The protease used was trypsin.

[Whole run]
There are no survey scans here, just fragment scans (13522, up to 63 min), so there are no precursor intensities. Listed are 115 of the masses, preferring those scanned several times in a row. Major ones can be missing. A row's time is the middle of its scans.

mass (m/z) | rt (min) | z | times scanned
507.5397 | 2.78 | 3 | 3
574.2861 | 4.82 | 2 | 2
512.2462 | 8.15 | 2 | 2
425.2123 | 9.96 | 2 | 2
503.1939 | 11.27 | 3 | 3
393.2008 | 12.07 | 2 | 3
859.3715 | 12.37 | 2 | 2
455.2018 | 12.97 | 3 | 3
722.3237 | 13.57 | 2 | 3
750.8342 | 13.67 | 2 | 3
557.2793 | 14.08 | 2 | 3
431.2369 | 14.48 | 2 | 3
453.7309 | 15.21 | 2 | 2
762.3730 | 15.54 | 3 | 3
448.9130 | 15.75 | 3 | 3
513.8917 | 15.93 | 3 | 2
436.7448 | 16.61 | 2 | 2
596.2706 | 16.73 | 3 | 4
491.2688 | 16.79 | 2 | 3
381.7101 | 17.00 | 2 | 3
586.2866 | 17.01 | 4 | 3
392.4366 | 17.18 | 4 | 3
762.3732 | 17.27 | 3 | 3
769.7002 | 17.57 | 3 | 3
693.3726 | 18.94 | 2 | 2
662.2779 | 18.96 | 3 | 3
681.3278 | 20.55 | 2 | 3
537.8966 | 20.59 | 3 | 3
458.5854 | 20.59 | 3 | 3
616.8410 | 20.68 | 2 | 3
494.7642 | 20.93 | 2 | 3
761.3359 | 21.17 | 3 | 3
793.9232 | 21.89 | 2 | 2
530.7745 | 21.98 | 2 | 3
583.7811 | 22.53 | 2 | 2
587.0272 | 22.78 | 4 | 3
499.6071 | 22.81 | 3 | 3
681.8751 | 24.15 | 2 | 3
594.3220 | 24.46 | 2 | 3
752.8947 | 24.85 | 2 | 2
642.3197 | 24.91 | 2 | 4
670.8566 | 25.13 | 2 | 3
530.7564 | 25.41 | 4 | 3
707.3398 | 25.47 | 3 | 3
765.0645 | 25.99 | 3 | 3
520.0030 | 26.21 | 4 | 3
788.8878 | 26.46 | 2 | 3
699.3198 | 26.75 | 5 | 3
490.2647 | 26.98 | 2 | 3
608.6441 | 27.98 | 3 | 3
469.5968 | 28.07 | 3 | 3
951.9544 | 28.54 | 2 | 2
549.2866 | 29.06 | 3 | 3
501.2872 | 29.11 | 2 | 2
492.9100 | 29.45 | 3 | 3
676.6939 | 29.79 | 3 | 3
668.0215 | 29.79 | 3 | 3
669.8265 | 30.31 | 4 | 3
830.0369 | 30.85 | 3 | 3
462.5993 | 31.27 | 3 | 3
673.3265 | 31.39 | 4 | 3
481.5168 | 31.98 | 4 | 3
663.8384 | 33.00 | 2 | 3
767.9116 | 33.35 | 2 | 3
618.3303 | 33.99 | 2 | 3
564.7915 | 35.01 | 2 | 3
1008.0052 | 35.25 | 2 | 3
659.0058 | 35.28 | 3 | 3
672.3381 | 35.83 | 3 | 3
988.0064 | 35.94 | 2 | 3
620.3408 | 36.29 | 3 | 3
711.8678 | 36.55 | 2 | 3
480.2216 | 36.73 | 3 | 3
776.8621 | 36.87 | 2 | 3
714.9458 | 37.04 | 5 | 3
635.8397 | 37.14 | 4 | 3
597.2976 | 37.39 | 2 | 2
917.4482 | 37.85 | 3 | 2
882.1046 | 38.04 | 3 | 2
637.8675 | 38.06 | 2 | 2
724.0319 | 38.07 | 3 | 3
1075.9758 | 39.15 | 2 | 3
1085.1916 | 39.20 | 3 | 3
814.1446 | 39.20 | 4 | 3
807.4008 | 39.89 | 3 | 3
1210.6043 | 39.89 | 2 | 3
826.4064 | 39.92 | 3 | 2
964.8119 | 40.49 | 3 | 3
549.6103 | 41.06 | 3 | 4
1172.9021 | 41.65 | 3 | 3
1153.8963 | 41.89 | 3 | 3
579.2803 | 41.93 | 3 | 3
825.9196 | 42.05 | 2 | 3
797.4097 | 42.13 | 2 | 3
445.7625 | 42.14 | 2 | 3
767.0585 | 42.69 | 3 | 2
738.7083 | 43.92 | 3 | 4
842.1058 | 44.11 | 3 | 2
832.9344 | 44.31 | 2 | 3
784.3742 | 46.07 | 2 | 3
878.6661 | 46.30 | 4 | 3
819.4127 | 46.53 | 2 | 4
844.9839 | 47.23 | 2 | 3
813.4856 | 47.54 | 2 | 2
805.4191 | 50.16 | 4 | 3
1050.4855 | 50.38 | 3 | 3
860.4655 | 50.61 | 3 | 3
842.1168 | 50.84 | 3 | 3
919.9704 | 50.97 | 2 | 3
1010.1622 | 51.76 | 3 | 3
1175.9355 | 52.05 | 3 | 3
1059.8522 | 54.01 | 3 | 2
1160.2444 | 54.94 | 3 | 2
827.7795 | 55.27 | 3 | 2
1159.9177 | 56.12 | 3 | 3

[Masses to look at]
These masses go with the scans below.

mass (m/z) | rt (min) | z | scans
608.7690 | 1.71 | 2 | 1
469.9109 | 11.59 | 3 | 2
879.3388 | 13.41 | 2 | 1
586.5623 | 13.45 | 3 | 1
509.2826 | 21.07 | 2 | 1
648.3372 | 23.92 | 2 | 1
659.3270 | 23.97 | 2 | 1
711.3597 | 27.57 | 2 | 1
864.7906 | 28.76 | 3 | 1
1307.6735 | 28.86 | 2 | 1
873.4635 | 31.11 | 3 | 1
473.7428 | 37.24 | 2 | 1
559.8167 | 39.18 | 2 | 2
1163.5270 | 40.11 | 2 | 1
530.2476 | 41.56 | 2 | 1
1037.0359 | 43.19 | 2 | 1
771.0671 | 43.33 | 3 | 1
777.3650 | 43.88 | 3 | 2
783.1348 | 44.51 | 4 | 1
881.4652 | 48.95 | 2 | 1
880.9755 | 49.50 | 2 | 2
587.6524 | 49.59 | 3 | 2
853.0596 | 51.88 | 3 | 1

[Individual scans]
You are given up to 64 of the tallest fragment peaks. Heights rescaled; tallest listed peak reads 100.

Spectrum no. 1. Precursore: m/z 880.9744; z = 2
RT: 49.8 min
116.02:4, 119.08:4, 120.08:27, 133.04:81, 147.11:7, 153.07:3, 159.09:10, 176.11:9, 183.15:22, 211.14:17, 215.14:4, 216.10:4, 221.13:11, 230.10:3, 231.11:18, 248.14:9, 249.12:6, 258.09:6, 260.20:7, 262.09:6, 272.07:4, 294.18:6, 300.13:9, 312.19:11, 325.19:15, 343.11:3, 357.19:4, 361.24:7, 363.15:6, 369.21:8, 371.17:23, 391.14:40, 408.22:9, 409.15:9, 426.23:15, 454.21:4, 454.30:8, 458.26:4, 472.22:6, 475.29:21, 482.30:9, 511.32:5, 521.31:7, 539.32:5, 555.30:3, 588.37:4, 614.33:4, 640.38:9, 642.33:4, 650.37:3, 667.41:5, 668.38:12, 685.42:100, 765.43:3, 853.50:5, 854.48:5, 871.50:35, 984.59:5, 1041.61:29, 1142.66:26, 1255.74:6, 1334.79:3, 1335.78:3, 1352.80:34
Plausible peptides: {"FTC[Carbamidomethyl]PLTGLWPINTLK": "99%"}
Labelled peaks:
m/z 147.11: y1 +K
m/z 260.20: y2 +L
m/z 361.24: y3 +T
m/z 475.29: y4 +N
m/z 588.37: y5 +I
m/z 685.42: y6 +P
m/z 871.50: y7 +W
m/z 984.59: y8 +L
m/z 1041.61: y9 +G
m/z 521.31: y9(2+)
m/z 1142.66: y10 +T
m/z 1255.74: y11 +L
m/z 1352.80: y12 +P
m/z 249.12: b2 +FT
m/z 409.15: b3 +C[Carbamidomethyl]
m/z 458.26: y4-NH3
m/z 667.41: y6-H2O
m/z 853.50: y7-H2O
m/z 854.48: y7-NH3
m/z 1334.79: y12-H2O
m/z 1335.78: y12-NH3
m/z 231.11: b2-H2O
m/z 391.14: b3-H2O
m/z 221.13: a2
m/z 183.15: int(PL-CO)
m/z 211.14: int(PL)
m/z 215.14: int(LT)
m/z 216.10: int(NT)
m/z 230.10: int(C[Carbamidomethyl]P-CO)
m/z 258.09: int(C[Carbamidomethyl]P)
m/z 262.09: int(TC[Carbamidomethyl])
m/z 294.18: int(PLT-H2O)
m/z 312.19: int(PLT)
m/z 325.19: int(PIN)
m/z 357.19: int(GLW)
m/z 369.21: int(PLTG)
m/z 371.17: int(C[Carbamidomethyl]PL)
m/z 426.23: int(PINT)
m/z 472.22: int(TC[Carbamidomethyl]PL)
m/z 482.30: int(PLTGL)
m/z 539.32: int(PINTL)
m/z 668.38: int(PLTGLW)
m/z 120.08: F immonium
m/z 133.04: C(cam) immonium
m/z 159.09: W immonium

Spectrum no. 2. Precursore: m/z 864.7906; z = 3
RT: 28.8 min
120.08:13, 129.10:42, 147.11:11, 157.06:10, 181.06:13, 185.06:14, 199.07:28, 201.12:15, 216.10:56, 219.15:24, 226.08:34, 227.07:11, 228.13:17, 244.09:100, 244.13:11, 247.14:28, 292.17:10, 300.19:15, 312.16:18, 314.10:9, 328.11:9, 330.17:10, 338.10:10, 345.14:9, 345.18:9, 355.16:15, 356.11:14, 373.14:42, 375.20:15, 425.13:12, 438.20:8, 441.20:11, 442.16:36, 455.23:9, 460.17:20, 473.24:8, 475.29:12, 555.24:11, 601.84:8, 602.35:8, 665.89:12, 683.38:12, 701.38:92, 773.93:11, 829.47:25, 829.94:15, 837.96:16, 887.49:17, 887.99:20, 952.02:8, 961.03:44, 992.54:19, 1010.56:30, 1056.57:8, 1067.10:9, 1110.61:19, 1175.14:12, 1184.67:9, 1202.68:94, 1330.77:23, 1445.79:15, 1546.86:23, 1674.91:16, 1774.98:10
Plausible peptides: {"NEESLVFVQTDKPIYKPEQTVK": "99%"}
Labelled peaks:
m/z 147.11: y1 +K
m/z 475.29: y4 +QTV
m/z 701.38: y6 +PE
m/z 829.47: y7 +K
m/z 992.54: y8 +Y
m/z 1202.68: y10 +PI
m/z 601.84: y10(2+)
m/z 1330.77: y11 +K
m/z 665.89: y11(2+)
m/z 1445.79: y12 +D
m/z 1546.86: y13 +T
m/z 773.93: y13(2+)
m/z 1674.91: y14 +Q
m/z 837.96: y14(2+)
m/z 887.49: y15(2+) +V
m/z 961.03: y16(2+) +F
m/z 1010.56: y17(2+) +V
m/z 1067.10: y18(2+) +L
m/z 1110.61: y19(2+) +S
m/z 1175.14: y20(2+) +E
m/z 244.09: b2 +NE
m/z 373.14: b3 +E
m/z 460.17: b4 +S
m/z 129.10: y1-H2O
m/z 683.38: y6-H2O
m/z 1184.67: y10-H2O
m/z 952.02: y16-H2O(2+)
m/z 226.08: b2-H2O
m/z 227.07: b2-NH3
m/z 356.11: b3-NH3
m/z 442.16: b4-H2O
m/z 555.24: b5-H2O
m/z 216.10: a2
m/z 345.14: a3
m/z 201.12: int(SL)
m/z 219.15: int(VF-CO)
m/z 228.13: int(VQ)
m/z 244.13: int(DK)
m/z 247.14: int(VF)
m/z 292.17: int(YK)
m/z 300.19: int(SLV)
m/z 312.16: int(ESL-H2O)
m/z 330.17: int(ESL)
m/z 345.18: int(TDK)
m/z 355.16: int(PEQ)
m/z 375.20: int(FVQ)
m/z 473.24: int(QTDK)
m/z 120.08: F immonium
m/z 602.35: y10(2+)+i
m/z 887.99: y15(2+)+i

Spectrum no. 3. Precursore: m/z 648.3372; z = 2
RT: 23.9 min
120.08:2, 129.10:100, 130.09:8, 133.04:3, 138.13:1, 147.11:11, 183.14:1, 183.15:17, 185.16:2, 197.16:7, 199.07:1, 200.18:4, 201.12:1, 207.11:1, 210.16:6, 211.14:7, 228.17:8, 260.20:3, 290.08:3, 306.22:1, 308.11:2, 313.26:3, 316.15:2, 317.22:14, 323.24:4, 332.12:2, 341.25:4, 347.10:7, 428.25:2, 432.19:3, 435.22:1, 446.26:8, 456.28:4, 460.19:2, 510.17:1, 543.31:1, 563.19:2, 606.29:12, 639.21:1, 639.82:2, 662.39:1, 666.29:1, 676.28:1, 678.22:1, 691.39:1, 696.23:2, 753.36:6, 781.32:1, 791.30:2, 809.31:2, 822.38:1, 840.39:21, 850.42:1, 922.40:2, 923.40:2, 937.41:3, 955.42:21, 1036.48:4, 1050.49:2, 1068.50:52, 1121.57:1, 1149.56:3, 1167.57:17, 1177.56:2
Plausible peptides: {"KVLDSFC[Carbamidomethyl]EGLK": "99%"}
Labelled peaks:
m/z 147.11: y1 +K
m/z 260.20: y2 +L
m/z 317.22: y3 +G
m/z 446.26: y4 +E
m/z 606.29: y5 +C[Carbamidomethyl]
m/z 753.36: y6 +F
m/z 840.39: y7 +S
m/z 955.42: y8 +D
m/z 1068.50: y9 +L
m/z 1167.57: y10 +V
m/z 228.17: b2 +KV
m/z 341.25: b3 +L
m/z 456.28: b4 +D
m/z 543.31: b5 +S
m/z 850.42: b7 +FC[Carbamidomethyl]
m/z 1036.48: b9 +EG
m/z 1149.56: b10 +L
m/z 129.10: y1-H2O
m/z 130.09: y1-NH3
m/z 428.25: y4-H2O
m/z 822.38: y7-H2O
m/z 937.41: y8-H2O
m/z 1050.49: y9-H2O
m/z 210.16: b2-H2O
m/z 211.14: b2-NH3
m/z 323.24: b3-H2O
m/z 200.18: a2
m/z 313.26: a3
m/z 1121.57: a10
m/z 639.82: parent-NH3(2+)
m/z 290.08: int(C[Carbamidomethyl]E)
m/z 308.11: int(FC[Carbamidomethyl])
m/z 316.15: int(LDS)
m/z 347.10: int(C[Carbamidomethyl]EG)
m/z 460.19: int(C[Carbamidomethyl]EGL)
m/z 510.17: int(DSFC[Carbamidomethyl])
m/z 120.08: F immonium
m/z 133.04: C(cam) immonium

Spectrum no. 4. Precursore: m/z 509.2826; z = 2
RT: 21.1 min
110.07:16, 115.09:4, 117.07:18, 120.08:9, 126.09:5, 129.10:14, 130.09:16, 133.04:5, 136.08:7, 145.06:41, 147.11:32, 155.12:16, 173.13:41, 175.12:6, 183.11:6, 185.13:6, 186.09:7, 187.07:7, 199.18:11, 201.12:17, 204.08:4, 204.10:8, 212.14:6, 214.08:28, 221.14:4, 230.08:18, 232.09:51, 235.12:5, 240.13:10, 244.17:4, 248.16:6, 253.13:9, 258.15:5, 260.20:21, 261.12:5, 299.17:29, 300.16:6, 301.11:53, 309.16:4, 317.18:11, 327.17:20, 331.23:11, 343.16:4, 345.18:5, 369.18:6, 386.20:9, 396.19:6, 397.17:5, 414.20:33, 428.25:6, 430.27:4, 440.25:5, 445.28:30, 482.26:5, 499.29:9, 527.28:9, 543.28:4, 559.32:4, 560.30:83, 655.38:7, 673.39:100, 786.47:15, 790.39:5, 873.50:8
Plausible peptides: {"SGSLLN[Deamidated]NAIK": "98%"}
Labelled peaks:
m/z 147.11: y1 +K
m/z 260.20: y2 +I
m/z 331.23: y3 +A
m/z 445.28: y4 +N
m/z 560.30: y5 +N[Deamidated]
m/z 673.39: y6 +L
m/z 786.47: y7 +L
m/z 873.50: y8 +S
m/z 145.06: b2 +SG
m/z 232.09: b3 +S
m/z 345.18: b4 +L
m/z 129.10: y1-H2O
m/z 130.09: y1-NH3
m/z 428.25: y4-NH3
m/z 543.28: y5-NH3
m/z 214.08: b3-H2O
m/z 327.17: b4-H2O
m/z 440.25: b5-H2O
m/z 117.07: a2
m/z 204.10: a3
m/z 317.18: a4
m/z 173.13: int(SL-CO)
m/z 183.11: int(SL-H2O)
m/z 185.13: int(AI)
m/z 186.09: int(NA)
m/z 201.12: int(SL)
m/z 230.08: int(N[Deamidated]N)
m/z 240.13: int(GSL-H2O)
m/z 258.15: int(GSL)
m/z 299.17: int(NAI)
m/z 301.11: int(N[Deamidated]NA)
m/z 343.16: int(LN[Deamidated]N)
m/z 414.20: int(LN[Deamidated]NA)

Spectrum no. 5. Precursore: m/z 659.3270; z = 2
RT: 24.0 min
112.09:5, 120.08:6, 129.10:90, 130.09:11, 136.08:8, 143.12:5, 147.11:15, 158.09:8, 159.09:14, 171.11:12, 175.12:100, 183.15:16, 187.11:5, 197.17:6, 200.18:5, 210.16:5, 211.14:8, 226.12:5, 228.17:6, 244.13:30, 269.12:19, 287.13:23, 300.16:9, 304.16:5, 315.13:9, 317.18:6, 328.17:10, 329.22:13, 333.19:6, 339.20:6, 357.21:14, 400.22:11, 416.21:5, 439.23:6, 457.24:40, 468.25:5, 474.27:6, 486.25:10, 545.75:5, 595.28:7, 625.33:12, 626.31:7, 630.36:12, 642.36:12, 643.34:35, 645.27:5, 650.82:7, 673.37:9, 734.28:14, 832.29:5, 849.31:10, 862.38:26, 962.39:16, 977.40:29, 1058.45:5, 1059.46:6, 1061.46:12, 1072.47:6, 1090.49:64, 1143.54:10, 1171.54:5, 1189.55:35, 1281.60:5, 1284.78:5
Against scan 3, this peptide measures about 21.98 Da heavier. Recurring here: that scan's b2 and y1. Moved by the same mass: scan 3's b9 to 1058.45, b10 to 1171.54, y4 to 468.25, y7 to 862.38, y8 to 977.40.
Plausible peptides: {"KVLDSFC[Carbamidomethyl]EGLK + a sodium ion in place of a proton (+21.982 Da) (site open)": "90%"}
Labelled peaks:
m/z 147.11: y1 +K
m/z 468.25: y4 +E[Cation:Na]GL
m/z 862.38: y7 +SFC[Carbamidomethyl]
m/z 977.40: y8 +D
m/z 1090.49: y9 +L
m/z 545.75: y9(2+)
m/z 1189.55: y10 +V
m/z 595.28: y10(2+)
m/z 228.17: b2 +KV
m/z 1058.45: b9
m/z 1171.54: b10 +L
m/z 129.10: y1-H2O
m/z 130.09: y1-NH3
m/z 1072.47: y9-H2O
m/z 210.16: b2-H2O
m/z 211.14: b2-NH3
m/z 200.18: a2
m/z 1143.54: a10
m/z 120.08: F immonium
m/z 1059.46: b9+i

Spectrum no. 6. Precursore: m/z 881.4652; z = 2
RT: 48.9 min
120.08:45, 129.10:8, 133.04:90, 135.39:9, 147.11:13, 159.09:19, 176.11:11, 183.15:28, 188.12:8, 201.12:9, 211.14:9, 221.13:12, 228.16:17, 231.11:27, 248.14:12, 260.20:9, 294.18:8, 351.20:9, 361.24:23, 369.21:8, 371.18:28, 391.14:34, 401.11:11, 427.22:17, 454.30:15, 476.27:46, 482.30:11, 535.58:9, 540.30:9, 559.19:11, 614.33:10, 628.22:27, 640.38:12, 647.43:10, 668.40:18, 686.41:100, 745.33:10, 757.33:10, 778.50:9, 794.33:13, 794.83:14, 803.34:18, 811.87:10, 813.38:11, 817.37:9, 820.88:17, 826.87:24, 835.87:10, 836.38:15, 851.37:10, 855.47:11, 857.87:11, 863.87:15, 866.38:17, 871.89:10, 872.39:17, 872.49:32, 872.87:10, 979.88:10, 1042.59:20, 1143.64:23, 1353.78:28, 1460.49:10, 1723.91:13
Compared with scan 1, the neutral mass is about 0.98 Da heavier. The peaks in common include that scan's y1, y2 and y3. Shifted by that mass: that scan's y4 to 476.27, y6 to 686.41, y7 to 872.49, y9 to 1042.59, y10 to 1143.64.
Plausible peptides: {"FTC[Carbamidomethyl]PLTGLWPIN[Deamidated]TLK": "99%"}
Labelled peaks:
m/z 147.11: y1 +K
m/z 260.20: y2 +L
m/z 361.24: y3 +T
m/z 476.27: y4 +N[Deamidated]
m/z 686.41: y6 +PI
m/z 872.49: y7 +W
m/z 1042.59: y9 +GL
m/z 1143.64: y10 +T
m/z 1353.78: y12 +PL
m/z 129.10: y1-H2O
m/z 668.40: y6-H2O
m/z 231.11: b2-H2O
m/z 391.14: b3-H2O
m/z 221.13: a2
m/z 183.15: int(PL-CO)
m/z 211.14: int(PL)
m/z 369.21: int(PLTG)
m/z 371.18: int(C[Carbamidomethyl]PL)
m/z 427.22: int(PIN[Deamidated]T)
m/z 482.30: int(PLTGL)
m/z 540.30: int(PIN[Deamidated]TL)
m/z 120.08: F immonium
m/z 133.04: C(cam) immonium
m/z 159.09: W immonium

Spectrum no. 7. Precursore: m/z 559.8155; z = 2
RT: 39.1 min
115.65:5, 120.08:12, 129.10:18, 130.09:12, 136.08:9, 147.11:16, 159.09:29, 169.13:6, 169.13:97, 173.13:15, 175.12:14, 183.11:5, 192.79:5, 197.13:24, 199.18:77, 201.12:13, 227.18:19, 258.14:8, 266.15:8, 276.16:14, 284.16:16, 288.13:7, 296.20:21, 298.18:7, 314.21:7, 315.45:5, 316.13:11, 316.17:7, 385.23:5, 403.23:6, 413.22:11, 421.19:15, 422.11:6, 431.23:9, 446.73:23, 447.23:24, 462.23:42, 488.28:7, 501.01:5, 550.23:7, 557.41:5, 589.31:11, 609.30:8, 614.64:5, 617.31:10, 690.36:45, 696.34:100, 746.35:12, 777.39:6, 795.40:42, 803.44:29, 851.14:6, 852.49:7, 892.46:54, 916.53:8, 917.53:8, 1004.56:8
Plausible peptides: {"LLPVSFWEK": "99%"}
Labelled peaks:
m/z 147.11: y1 +K
m/z 276.16: y2 +E
m/z 462.23: y3 +W
m/z 609.30: y4 +F
m/z 696.34: y5 +S
m/z 795.40: y6 +V
m/z 892.46: y7 +P
m/z 446.73: y7(2+)
m/z 227.18: b2 +LL
m/z 129.10: y1-H2O
m/z 130.09: y1-NH3
m/z 258.14: y2-H2O
m/z 777.39: y6-H2O
m/z 199.18: a2
m/z 169.13: int(PV-CO)
m/z 197.13: int(PV)
m/z 266.15: int(PVS-H2O)
m/z 284.16: int(PVS)
m/z 288.13: int(WE-CO)
m/z 316.13: int(WE)
m/z 421.19: int(SFW)
m/z 431.23: int(PVSF)
m/z 550.23: int(SFWE)
m/z 617.31: int(PVSFW)
m/z 746.35: int(PVSFWE)
m/z 120.08: F immonium
m/z 159.09: W immonium
m/z 447.23: y7(2+)+i

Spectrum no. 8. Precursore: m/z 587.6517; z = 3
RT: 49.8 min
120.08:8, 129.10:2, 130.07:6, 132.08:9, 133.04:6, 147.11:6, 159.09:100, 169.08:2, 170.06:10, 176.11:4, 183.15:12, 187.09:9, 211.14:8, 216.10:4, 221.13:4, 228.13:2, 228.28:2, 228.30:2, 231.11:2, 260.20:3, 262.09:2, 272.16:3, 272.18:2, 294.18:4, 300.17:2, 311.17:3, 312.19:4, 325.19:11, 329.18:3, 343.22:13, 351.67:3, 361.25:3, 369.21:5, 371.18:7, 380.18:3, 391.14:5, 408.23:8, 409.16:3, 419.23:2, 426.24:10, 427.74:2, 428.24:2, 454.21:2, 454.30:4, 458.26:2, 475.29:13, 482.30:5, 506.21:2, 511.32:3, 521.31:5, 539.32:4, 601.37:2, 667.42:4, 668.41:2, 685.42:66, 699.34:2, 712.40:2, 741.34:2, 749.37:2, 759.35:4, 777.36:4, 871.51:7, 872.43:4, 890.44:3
The same neutral mass as scan 1, at another charge and at about the same time. The peaks in common include scan 1's b3, y1, y2, y3, y4, y6, y7 and y9(2+).
Plausible peptides: {"FTC[Carbamidomethyl]PLTGLWPINTLK": "99%"}
Labelled peaks:
m/z 147.11: y1 +K
m/z 260.20: y2 +L
m/z 361.25: y3 +T
m/z 475.29: y4 +N
m/z 685.42: y6 +PI
m/z 343.22: y6(2+)
m/z 871.51: y7 +W
m/z 521.31: y9(2+) +GL
m/z 409.16: b3 +FTC[Carbamidomethyl]
m/z 506.21: b4 +P
m/z 777.36: b7 +LTG
m/z 890.44: b8 +L
m/z 129.10: y1-H2O
m/z 458.26: y4-NH3
m/z 667.42: y6-H2O
m/z 668.41: y6-NH3
m/z 427.74: y7-NH3(2+)
m/z 231.11: b2-H2O
m/z 391.14: b3-H2O
m/z 759.35: b7-H2O
m/z 872.43: b8-H2O
m/z 221.13: a2
m/z 749.37: a7
m/z 183.15: int(PL-CO)
m/z 211.14: int(PL)
m/z 216.10: int(NT)
m/z 228.13: int(IN)
m/z 262.09: int(TC[Carbamidomethyl])
m/z 272.16: int(LTG)
m/z 272.18: int(LW-CO)
m/z 294.18: int(PLT-H2O)
m/z 300.17: int(LW)
m/z 311.17: int(INT-H2O)
m/z 312.19: int(PLT)
m/z 325.19: int(PIN)
m/z 329.18: int(INT)
m/z 369.21: int(PLTG)
m/z 371.18: int(C[Carbamidomethyl]PL)
m/z 426.24: int(PINT)
m/z 482.30: int(PLTGL)
m/z 539.32: int(PINTL)
m/z 120.08: F immonium
m/z 133.04: C(cam) immonium
m/z 159.09: W immonium

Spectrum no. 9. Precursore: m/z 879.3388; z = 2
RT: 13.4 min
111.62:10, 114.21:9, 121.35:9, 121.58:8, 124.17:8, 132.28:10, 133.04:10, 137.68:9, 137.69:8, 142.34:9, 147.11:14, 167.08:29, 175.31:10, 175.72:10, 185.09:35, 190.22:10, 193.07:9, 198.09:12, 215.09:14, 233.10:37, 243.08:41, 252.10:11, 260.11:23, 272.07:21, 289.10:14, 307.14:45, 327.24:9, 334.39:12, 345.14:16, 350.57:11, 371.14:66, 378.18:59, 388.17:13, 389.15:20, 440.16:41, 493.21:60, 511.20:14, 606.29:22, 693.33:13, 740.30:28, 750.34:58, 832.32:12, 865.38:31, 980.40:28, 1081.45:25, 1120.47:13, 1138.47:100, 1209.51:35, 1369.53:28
Plausible peptides: {"EMQC[Carbamidomethyl]AGTDDGSIDAC[Carbamidomethyl]K": "99%"}
Labelled peaks:
m/z 147.11: y1 +K
m/z 307.14: y2 +C[Carbamidomethyl]
m/z 378.18: y3 +A
m/z 493.21: y4 +D
m/z 606.29: y5 +I
m/z 693.33: y6 +S
m/z 750.34: y7 +G
m/z 865.38: y8 +D
m/z 980.40: y9 +D
m/z 1081.45: y10 +T
m/z 1138.47: y11 +G
m/z 1209.51: y12 +A
m/z 1369.53: y13 +C[Carbamidomethyl]
m/z 389.15: b3 +EMQ
m/z 1120.47: y11-H2O
m/z 740.30: y14-H2O(2+)
m/z 243.08: b2-H2O
m/z 371.14: b3-H2O
m/z 233.10: a2
m/z 260.11: int(MQ)
m/z 289.10: int(QC[Carbamidomethyl])
m/z 345.14: int(AGTD)
m/z 133.04: C(cam) immonium

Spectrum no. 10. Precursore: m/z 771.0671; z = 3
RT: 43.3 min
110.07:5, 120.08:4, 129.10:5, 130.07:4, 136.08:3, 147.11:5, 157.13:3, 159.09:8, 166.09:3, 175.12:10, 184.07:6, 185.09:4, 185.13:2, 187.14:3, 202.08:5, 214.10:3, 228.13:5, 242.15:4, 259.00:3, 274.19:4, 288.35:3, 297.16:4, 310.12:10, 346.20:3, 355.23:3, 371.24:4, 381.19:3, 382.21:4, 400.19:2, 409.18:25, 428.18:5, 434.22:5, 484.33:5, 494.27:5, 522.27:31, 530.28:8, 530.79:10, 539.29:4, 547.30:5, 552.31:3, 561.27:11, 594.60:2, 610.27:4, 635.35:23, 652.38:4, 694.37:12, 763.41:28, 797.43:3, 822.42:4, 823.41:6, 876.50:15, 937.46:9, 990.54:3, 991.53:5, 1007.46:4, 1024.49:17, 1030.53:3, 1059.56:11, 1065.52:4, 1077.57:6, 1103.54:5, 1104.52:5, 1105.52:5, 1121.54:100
Plausible peptides: {"DGHVILQLNSIPSNEFLC[Carbamidomethyl]VR": "99%"}
Labelled peaks:
m/z 175.12: y1 +R
m/z 274.19: y2 +V
m/z 434.22: y3 +C[Carbamidomethyl]
m/z 547.30: y4 +L
m/z 694.37: y5 +F
m/z 823.41: y6 +E
m/z 937.46: y7 +N
m/z 1024.49: y8 +S
m/z 1121.54: y9 +P
m/z 561.27: y9(2+)
m/z 310.12: b3 +DGH
m/z 409.18: b4 +V
m/z 522.27: b5 +I
m/z 635.35: b6 +L
m/z 763.41: b7 +Q
m/z 382.21: b7(2+)
m/z 876.50: b8 +L
m/z 990.54: b9 +N
m/z 1077.57: b10 +S
m/z 539.29: b10(2+)
m/z 1007.46: y8-NH3
m/z 1103.54: y9-H2O
m/z 1104.52: y9-NH3
m/z 1059.56: b10-H2O
m/z 381.19: a4
m/z 494.27: a5
m/z 184.07: int(NS-H2O)
m/z 185.09: int(PS)
m/z 202.08: int(NS)
m/z 228.13: int(LN)
m/z 242.15: int(LQ)
m/z 355.23: int(ILQ)
m/z 428.18: int(PSNE)
m/z 110.07: H immonium
m/z 120.08: F immonium
m/z 1105.52: y9-NH3+i

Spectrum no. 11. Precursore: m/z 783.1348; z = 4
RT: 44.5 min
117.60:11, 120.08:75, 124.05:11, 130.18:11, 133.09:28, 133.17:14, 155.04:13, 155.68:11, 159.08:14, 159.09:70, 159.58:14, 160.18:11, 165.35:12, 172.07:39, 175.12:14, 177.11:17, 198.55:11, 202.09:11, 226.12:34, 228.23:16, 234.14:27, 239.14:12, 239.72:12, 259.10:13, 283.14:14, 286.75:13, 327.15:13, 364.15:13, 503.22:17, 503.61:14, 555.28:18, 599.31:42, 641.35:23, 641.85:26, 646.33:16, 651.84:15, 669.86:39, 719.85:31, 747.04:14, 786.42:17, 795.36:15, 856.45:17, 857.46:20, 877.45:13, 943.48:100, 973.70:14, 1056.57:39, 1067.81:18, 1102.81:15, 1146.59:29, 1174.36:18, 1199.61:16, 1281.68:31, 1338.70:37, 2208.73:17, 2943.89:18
Plausible peptides: {"GNSPASEGLLTFDASSAWGPQISASVHLDSK": "90%"}
Labelled peaks:
m/z 234.14: y2 +SK
m/z 599.31: y5 +HLD
m/z 856.45: y8 +ASV
m/z 943.48: y9 +S
m/z 1056.57: y10 +I
m/z 1281.68: y12 +PQ
m/z 641.35: y12(2+)
m/z 1338.70: y13 +G
m/z 669.86: y13(2+)
m/z 172.07: b2 +GN
m/z 259.10: b3 +S
m/z 155.04: b2-NH3
m/z 795.36: b9-H2O
m/z 159.08: int(AS)
m/z 226.12: int(PQ)
m/z 283.14: int(GPQ)
m/z 364.15: int(TFD)
m/z 555.28: int(PASEGL)
m/z 120.08: F immonium
m/z 159.09: W immonium
m/z 641.85: y12(2+)+i

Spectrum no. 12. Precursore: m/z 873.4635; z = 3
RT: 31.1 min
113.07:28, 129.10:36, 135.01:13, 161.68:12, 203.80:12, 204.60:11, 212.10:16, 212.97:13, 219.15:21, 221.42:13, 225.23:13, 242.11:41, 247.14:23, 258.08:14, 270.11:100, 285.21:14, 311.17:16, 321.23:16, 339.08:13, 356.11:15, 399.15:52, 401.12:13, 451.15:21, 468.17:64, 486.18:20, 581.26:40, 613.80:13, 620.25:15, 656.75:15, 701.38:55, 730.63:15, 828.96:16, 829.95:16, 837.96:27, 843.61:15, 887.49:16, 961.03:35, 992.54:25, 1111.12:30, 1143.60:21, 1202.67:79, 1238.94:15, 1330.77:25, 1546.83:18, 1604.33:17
Relative to scan 2, this peptide measures about 26.02 Da heavier. Recurring here: that scan's y6, y8, y10, y11, y14(2+), y15(2+) and y16(2+). Shifted by that mass: scan 2's b2 to 270.11, b3 to 399.15, b4 to 486.18.
Plausible peptides: {"[Delta:H(2)C(2)]-NEESLVFVQTDKPIYKPEQTVK": "90%"}
Labelled peaks:
m/z 701.38: y6
m/z 992.54: y8 +YK
m/z 1202.67: y10 +PI
m/z 1330.77: y11 +K
m/z 837.96: y14(2+) +QTD
m/z 887.49: y15(2+) +V
m/z 961.03: y16(2+) +F
m/z 270.11: b2 +[Delta:H(2)C(2)]-NE
m/z 399.15: b3 +E
m/z 486.18: b4 +S
m/z 129.10: y1-H2O
m/z 828.96: y14-H2O(2+)
m/z 468.17: b4-H2O
m/z 581.26: b5-H2O
m/z 113.07: a1
m/z 242.11: a2
m/z 219.15: int(VF-CO)
m/z 247.14: int(VF)

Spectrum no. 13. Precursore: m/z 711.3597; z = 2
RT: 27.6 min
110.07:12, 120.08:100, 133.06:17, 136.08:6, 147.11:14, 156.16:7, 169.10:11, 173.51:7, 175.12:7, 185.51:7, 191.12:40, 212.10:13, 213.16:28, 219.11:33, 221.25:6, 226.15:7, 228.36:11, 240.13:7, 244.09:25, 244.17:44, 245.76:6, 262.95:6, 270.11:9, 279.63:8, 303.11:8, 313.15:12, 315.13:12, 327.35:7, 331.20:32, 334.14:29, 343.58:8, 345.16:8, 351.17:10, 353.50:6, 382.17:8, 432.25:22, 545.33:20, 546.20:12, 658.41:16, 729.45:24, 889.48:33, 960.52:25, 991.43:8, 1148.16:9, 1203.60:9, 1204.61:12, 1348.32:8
Plausible peptides: {"FADQAC[Carbamidomethyl]AILTSPK": "99%"}
Labelled peaks:
m/z 147.11: y1 +K
m/z 244.17: y2 +P
m/z 331.20: y3 +S
m/z 432.25: y4 +T
m/z 545.33: y5 +L
m/z 658.41: y6 +I
m/z 729.45: y7 +A
m/z 889.48: y8 +C[Carbamidomethyl]
m/z 960.52: y9 +A
m/z 1203.60: y11 +DQ
m/z 219.11: b2 +FA
m/z 334.14: b3 +D
m/z 226.15: y2-H2O
m/z 191.12: a2
m/z 244.09: int(DQ)
m/z 303.11: int(AC[Carbamidomethyl]A)
m/z 315.13: int(ADQ)
m/z 345.16: int(C[Carbamidomethyl]AI)
m/z 120.08: F immonium
m/z 1204.61: y11+i

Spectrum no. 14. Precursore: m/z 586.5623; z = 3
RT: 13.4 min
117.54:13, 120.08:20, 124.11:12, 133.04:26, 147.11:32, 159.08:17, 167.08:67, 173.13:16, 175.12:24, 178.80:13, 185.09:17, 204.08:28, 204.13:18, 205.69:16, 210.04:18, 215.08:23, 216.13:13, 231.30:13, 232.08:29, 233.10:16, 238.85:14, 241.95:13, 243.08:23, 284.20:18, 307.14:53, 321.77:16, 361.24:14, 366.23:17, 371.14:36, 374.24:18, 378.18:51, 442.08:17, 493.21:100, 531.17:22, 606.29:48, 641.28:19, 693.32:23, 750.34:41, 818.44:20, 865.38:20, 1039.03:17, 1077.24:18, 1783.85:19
Same neutral mass as scan 9, at another charge and at about the same time. The peaks in common include scan 9's y1, y2, y3, y4, y5, y6, y7 and y8.
Plausible peptides: {"EMQC[Carbamidomethyl]AGTDDGSIDAC[Carbamidomethyl]K": "99%"}
Labelled peaks:
m/z 147.11: y1 +K
m/z 307.14: y2 +C[Carbamidomethyl]
m/z 378.18: y3 +A
m/z 493.21: y4 +D
m/z 606.29: y5 +I
m/z 693.32: y6 +S
m/z 750.34: y7 +G
m/z 865.38: y8 +D
m/z 243.08: b2-H2O
m/z 371.14: b3-H2O
m/z 531.17: b4-H2O
m/z 233.10: a2
m/z 159.08: int(GT)
m/z 204.08: int(C[Carbamidomethyl]A-CO)
m/z 232.08: int(C[Carbamidomethyl]A)
m/z 133.04: C(cam) immonium

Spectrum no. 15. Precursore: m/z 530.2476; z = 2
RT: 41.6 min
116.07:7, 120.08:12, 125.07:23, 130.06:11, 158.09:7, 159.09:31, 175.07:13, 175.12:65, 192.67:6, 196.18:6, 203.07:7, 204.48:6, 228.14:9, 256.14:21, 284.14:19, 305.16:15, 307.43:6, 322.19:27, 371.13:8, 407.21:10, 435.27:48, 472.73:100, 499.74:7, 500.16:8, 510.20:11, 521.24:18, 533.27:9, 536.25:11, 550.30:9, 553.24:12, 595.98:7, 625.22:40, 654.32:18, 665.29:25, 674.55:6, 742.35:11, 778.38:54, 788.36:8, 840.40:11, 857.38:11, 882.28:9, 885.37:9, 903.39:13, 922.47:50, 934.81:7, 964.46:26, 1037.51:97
Plausible peptides: {"DSWVDIFR with a sodium ion in place of a proton (+21.982 Da) (unlocalised)": "90%"}
Labelled peaks:
m/z 175.12: y1 +R
m/z 322.19: y2 +F
m/z 435.27: y3 +I
m/z 550.30: y4 +D
m/z 922.47: y7 +SWV
m/z 510.20: b4
m/z 625.22: b5 +D
m/z 885.37: b7 +IF
m/z 158.09: y1-NH3
m/z 305.16: y2-NH3
m/z 533.27: y4-NH3
m/z 857.38: a7
m/z 521.24: parent-H2O(2+)
m/z 120.08: F immonium
m/z 159.09: W immonium

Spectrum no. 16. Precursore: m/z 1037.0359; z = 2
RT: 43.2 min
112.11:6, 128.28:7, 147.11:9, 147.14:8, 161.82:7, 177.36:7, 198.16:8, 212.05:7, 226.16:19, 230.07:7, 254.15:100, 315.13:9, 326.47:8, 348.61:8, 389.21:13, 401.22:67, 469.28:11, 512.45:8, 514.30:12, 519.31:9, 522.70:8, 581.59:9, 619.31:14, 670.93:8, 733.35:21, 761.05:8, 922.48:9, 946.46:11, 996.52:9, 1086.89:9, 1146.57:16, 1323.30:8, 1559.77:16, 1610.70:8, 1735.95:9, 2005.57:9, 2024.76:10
Plausible peptides: {"[Delta:H(2)C(2)]-INFLGQEVSLNVNTENQK": "85%"}
Labelled peaks:
m/z 147.11: y1 +K
m/z 389.21: y3 +NQ
m/z 619.31: y5 +TE
m/z 733.35: y6 +N
m/z 946.46: y8 +NV
m/z 1146.57: y10 +SL
m/z 1559.77: y14
m/z 254.15: b2 +[Delta:H(2)C(2)]-IN
m/z 401.22: b3 +F
m/z 514.30: b4 +L
m/z 996.52: b9-H2O
m/z 112.11: a1
m/z 226.16: a2
m/z 315.13: int(GQE)

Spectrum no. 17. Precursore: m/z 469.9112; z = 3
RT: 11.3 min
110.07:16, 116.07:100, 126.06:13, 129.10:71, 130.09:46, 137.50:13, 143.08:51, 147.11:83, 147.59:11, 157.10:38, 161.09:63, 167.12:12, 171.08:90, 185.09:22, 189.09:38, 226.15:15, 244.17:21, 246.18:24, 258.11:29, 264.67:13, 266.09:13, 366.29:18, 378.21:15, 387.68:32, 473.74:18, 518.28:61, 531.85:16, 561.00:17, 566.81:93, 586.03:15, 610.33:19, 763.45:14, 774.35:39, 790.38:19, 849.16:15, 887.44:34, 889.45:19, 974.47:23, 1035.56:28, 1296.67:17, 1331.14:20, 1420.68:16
Plausible peptides: {"STSPPNH[Carbamidomethyl]AEAIVK": "25%", "STSPPNHAE[Carbamidomethyl]AIVK": "10%"}
Labelled peaks for the first candidate:
m/z 147.11: y1 +K
m/z 246.18: y2 +V
m/z 1035.56: y9
m/z 518.28: y9(2+)
m/z 566.81: y10(2+) +P
m/z 378.21: y10(3+)
m/z 610.33: y11(2+) +S
m/z 189.09: b2 +ST
m/z 129.10: y1-H2O
m/z 130.09: y1-NH3
m/z 171.08: b2-H2O
m/z 258.11: b3-H2O
m/z 161.09: a2
m/z 157.10: int(SP-CO)
m/z 185.09: int(SP)
m/z 110.07: H immonium

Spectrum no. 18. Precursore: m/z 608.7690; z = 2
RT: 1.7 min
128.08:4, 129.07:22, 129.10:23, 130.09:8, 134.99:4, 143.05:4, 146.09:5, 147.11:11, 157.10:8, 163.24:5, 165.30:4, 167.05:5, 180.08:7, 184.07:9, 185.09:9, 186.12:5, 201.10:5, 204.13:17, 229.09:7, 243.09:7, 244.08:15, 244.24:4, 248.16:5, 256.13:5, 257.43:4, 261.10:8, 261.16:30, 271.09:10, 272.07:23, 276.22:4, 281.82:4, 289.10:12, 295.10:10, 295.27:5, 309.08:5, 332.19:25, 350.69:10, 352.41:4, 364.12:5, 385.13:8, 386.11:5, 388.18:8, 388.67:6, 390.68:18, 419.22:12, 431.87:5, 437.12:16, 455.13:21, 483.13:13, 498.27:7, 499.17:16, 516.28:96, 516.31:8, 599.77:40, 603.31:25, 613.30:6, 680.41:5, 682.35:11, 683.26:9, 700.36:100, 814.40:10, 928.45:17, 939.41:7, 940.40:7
Plausible peptides: {"QC[Carbamidomethyl]NNPSPSAGGK": "90%"}
Labelled peaks:
m/z 147.11: y1 +K
m/z 204.13: y2 +G
m/z 261.16: y3 +G
m/z 332.19: y4 +A
m/z 419.22: y5 +S
m/z 516.28: y6 +P
m/z 603.31: y7 +S
m/z 700.36: y8 +P
m/z 350.69: y8(2+)
m/z 814.40: y9 +N
m/z 928.45: y10 +N
m/z 289.10: b2 +QC[Carbamidomethyl]
m/z 129.10: y1-H2O
m/z 130.09: y1-NH3
m/z 186.12: y2-H2O
m/z 498.27: y6-H2O
m/z 682.35: y8-H2O
m/z 271.09: b2-H2O
m/z 272.07: b2-NH3
m/z 385.13: b3-H2O
m/z 386.11: b3-NH3
m/z 499.17: b4-H2O
m/z 683.26: b6-H2O
m/z 261.10: a2
m/z 599.77: parent-H2O(2+)
m/z 129.07: int(AG)
m/z 157.10: int(PS-CO)
m/z 185.09: int(PS)
m/z 201.10: int(NN-CO)
m/z 229.09: int(NN)
m/z 256.13: int(PSA)

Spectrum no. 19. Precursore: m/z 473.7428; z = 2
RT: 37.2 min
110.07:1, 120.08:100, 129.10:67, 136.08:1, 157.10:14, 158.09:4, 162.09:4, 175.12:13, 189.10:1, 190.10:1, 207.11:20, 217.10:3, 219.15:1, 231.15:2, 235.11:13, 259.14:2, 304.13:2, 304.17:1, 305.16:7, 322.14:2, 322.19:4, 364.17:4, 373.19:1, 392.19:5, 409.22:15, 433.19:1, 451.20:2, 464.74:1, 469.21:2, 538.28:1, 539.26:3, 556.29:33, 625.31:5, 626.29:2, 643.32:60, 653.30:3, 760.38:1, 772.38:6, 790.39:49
Plausible peptides: {"GVFSFSFR": "99%"}
Labelled peaks:
m/z 175.12: y1 +R
m/z 322.19: y2 +F
m/z 409.22: y3 +S
m/z 556.29: y4 +F
m/z 643.32: y5 +S
m/z 790.39: y6 +F
m/z 157.10: b2 +GV
m/z 304.17: b3 +F
m/z 158.09: y1-NH3
m/z 305.16: y2-NH3
m/z 392.19: y3-NH3
m/z 538.28: y4-H2O
m/z 539.26: y4-NH3
m/z 626.29: y5-NH3
m/z 373.19: b4-H2O
m/z 129.10: a2
m/z 464.74: parent-H2O(2+)
m/z 207.11: int(FS-CO)
m/z 217.10: int(FS-H2O)
m/z 235.11: int(FS)
m/z 304.13: int(SFS-H2O)
m/z 322.14: int(SFS)
m/z 469.21: int(FSFS)
m/z 120.08: F immonium

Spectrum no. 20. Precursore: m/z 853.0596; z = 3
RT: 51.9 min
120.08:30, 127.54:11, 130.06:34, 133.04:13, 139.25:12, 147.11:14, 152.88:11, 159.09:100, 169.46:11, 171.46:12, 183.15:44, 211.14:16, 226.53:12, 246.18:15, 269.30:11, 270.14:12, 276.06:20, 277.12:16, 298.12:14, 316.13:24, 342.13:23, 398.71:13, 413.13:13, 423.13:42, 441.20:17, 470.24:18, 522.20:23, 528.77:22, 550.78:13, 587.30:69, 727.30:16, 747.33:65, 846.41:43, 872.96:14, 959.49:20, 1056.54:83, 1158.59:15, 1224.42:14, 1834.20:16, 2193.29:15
Plausible peptides: {"TSVC[Carbamidomethyl]DFVFEWETPLVC[Carbamidomethyl]PDEVK": "90%"}
Labelled peaks:
m/z 147.11: y1 +K
m/z 246.18: y2 +V
m/z 587.30: y5 +PDE
m/z 747.33: y6 +C[Carbamidomethyl]
m/z 846.41: y7 +V
m/z 959.49: y8 +L
m/z 1056.54: y9 +P
m/z 528.77: y9(2+)
m/z 270.14: b3-H2O
m/z 183.15: int(PL-CO)
m/z 211.14: int(PL)
m/z 276.06: int(C[Carbamidomethyl]D)
m/z 277.12: int(FE)
m/z 298.12: int(EW-H2O)
m/z 316.13: int(EW)
m/z 342.13: int(PDE)
m/z 423.13: int(C[Carbamidomethyl]DF)
m/z 441.20: int(PDEV)
m/z 470.24: int(PLVC[Carbamidomethyl])
m/z 522.20: int(VC[Carbamidomethyl]DF)
m/z 120.08: F immonium
m/z 133.04: C(cam) immonium
m/z 159.09: W immonium

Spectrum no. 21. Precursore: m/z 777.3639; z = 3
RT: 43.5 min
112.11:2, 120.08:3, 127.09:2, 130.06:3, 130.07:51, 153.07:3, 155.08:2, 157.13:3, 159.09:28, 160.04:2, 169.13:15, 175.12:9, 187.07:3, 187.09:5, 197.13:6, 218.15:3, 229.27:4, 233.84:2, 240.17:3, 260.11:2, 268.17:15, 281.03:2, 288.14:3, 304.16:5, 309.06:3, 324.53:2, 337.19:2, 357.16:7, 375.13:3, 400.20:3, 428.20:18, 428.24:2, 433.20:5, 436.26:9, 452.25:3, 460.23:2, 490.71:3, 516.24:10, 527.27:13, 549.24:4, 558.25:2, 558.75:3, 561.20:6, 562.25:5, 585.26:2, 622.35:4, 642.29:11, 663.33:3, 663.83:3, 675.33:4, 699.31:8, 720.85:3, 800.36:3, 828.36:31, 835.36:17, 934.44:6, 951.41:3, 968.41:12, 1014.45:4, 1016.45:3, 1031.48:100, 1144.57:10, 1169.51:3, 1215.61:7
Plausible peptides: {"[Delta:H(2)C(2)]-IQC[Carbamidomethyl]VDGEWTALPVC[Carbamidomethyl]IEEER": "90%"}
Labelled peaks:
m/z 175.12: y1 +R
m/z 304.16: y2 +E
m/z 433.20: y3 +E
m/z 562.25: y4 +E
m/z 675.33: y5 +I
m/z 835.36: y6 +C[Carbamidomethyl]
m/z 934.44: y7 +V
m/z 1031.48: y8 +P
m/z 516.24: y8(2+)
m/z 1144.57: y9 +L
m/z 1215.61: y10 +A
m/z 268.17: b2 +[Delta:H(2)C(2)]-IQ
m/z 428.20: b3 +C[Carbamidomethyl]
m/z 527.27: b4 +V
m/z 642.29: b5 +D
m/z 699.31: b6 +G
m/z 828.36: b7 +E
m/z 1014.45: b8 +W
m/z 112.11: a1
m/z 240.17: a2
m/z 400.20: a3
m/z 800.36: a7
m/z 169.13: int(PV-CO)
m/z 187.07: int(GE)
m/z 197.13: int(PV)
m/z 260.11: int(C[Carbamidomethyl]V)
m/z 288.14: int(WT)
m/z 357.16: int(PVC[Carbamidomethyl])
m/z 375.13: int(C[Carbamidomethyl]VD)
m/z 159.09: W immonium

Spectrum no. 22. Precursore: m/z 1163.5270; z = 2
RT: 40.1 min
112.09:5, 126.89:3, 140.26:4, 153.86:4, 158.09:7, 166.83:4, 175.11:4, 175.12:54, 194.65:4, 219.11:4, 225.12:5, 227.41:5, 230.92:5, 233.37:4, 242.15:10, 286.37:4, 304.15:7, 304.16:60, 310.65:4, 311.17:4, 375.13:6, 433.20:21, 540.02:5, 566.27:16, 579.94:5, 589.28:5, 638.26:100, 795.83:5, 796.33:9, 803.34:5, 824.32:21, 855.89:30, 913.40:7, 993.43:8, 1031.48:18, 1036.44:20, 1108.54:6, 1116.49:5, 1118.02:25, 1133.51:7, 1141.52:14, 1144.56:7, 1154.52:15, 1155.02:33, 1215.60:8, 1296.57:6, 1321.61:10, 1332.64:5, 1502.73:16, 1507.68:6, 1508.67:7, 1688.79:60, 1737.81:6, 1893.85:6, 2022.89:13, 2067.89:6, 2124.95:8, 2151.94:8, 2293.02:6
Against scan 21, the neutral mass is about 4.03 Da lighter. Shared peaks include that scan's y1, y2, y3, y8, y9 and y10. Shifted by that mass: scan 21's b5 to 638.26, b7 to 824.32.
Plausible peptides: {"IQC[Carbamidomethyl]VDGEWTALPVC[Carbamidomethyl]IEEER, carrying a sodium ion in place of a proton (+21.982 Da) at an undetermined site": "90%"}
Labelled peaks:
m/z 175.12: y1 +R
m/z 304.16: y2 +E
m/z 433.20: y3 +E
m/z 1031.48: y8
m/z 1144.56: y9 +L
m/z 1215.60: y10 +A
m/z 1502.73: y12 +WT
m/z 1688.79: y14 +GE
m/z 913.40: y15(2+) +D[Cation:Na]
m/z 242.15: b2 +IQ
m/z 638.26: b5 +C[Carbamidomethyl]VD[Cation:Na]
m/z 824.32: b7 +GE
m/z 1893.85: b16
m/z 2022.89: b17 +E
m/z 2151.94: b18 +E
m/z 158.09: y1-NH3
m/z 2067.89: y17-NH3
m/z 225.12: b2-NH3
m/z 796.33: a7
m/z 1154.52: parent-H2O(2+)
m/z 1155.02: parent-NH3(2+)
m/z 112.09: R-NH3 immonium

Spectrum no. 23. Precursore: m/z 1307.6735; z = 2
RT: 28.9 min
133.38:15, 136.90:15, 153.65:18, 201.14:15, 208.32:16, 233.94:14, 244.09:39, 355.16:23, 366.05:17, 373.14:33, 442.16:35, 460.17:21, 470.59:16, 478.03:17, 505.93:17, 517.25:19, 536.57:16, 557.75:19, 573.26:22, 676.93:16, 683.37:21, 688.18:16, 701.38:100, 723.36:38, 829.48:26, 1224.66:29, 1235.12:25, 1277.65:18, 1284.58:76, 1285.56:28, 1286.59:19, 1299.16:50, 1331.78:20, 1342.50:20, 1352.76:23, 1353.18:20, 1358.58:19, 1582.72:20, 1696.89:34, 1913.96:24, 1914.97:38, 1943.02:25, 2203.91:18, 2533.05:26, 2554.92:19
Plausible peptides: {"NEESLVFVQTDKPIYKPEQTVK and a sodium ion in place of a proton (+21.982 Da), position not fixed by the fragments": "40%"}
Labelled peaks:
m/z 701.38: y6
m/z 829.48: y7 +K
m/z 1696.89: y14
m/z 1943.02: y16 +FV
m/z 244.09: b2 +NE
m/z 373.14: b3 +E
m/z 460.17: b4 +S
m/z 573.26: b5 +L
m/z 1284.58: b11
m/z 1913.96: b16
m/z 683.37: y6-H2O
m/z 442.16: b4-H2O
m/z 1299.16: parent-NH3(2+)
m/z 355.16: int(PEQ)
m/z 1914.97: b16+i

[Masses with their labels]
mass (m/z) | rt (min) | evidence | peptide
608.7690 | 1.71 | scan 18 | QC[Carbamidomethyl]NNPSPSAGGK
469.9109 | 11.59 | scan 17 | STSPPNH[Carbamidomethyl]AEAIVK (only a guess)
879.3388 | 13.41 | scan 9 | EMQC[Carbamidomethyl]AGTDDGSIDAC[Carbamidomethyl]K
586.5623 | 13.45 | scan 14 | EMQC[Carbamidomethyl]AGTDDGSIDAC[Carbamidomethyl]K
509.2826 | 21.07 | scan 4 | SGSLLN[Deamidated]NAIK
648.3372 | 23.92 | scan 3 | KVLDSFC[Carbamidomethyl]EGLK
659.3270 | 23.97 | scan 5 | KVLDSFC[Carbamidomethyl]EGLK plus a sodium ion in place of a proton (+21.982 Da), site not determined
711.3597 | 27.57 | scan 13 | FADQAC[Carbamidomethyl]AILTSPK
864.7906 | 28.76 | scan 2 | NEESLVFVQTDKPIYKPEQTVK
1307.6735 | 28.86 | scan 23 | NEESLVFVQTDKPIYKPEQTVK and a sodium ion in place of a proton (+21.982 Da), position not fixed by the fragments (only a guess)
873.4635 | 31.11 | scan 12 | [Delta:H(2)C(2)]-NEESLVFVQTDKPIYKPEQTVK
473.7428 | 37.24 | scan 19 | GVFSFSFR
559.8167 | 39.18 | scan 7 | LLPVSFWEK
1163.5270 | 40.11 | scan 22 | IQC[Carbamidomethyl]VDGEWTALPVC[Carbamidomethyl]IEEER with a sodium ion in place of a proton (+21.982 Da); the site is not settled
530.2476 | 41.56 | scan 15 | DSWVDIFR with a sodium ion in place of a proton (+21.982 Da) (unlocalised)
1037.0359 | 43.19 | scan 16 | [Delta:H(2)C(2)]-INFLGQEVSLNVNTENQK
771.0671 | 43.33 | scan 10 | DGHVILQLNSIPSNEFLC[Carbamidomethyl]VR
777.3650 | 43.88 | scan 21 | [Delta:H(2)C(2)]-IQC[Carbamidomethyl]VDGEWTALPVC[Carbamidomethyl]IEEER
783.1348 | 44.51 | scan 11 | GNSPASEGLLTFDASSAWGPQISASVHLDSK
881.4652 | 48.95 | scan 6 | FTC[Carbamidomethyl]PLTGLWPIN[Deamidated]TLK
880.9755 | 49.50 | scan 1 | FTC[Carbamidomethyl]PLTGLWPINTLK
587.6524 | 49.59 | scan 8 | FTC[Carbamidomethyl]PLTGLWPINTLK
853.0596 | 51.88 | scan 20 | TSVC[Carbamidomethyl]DFVFEWETPLVC[Carbamidomethyl]PDEVK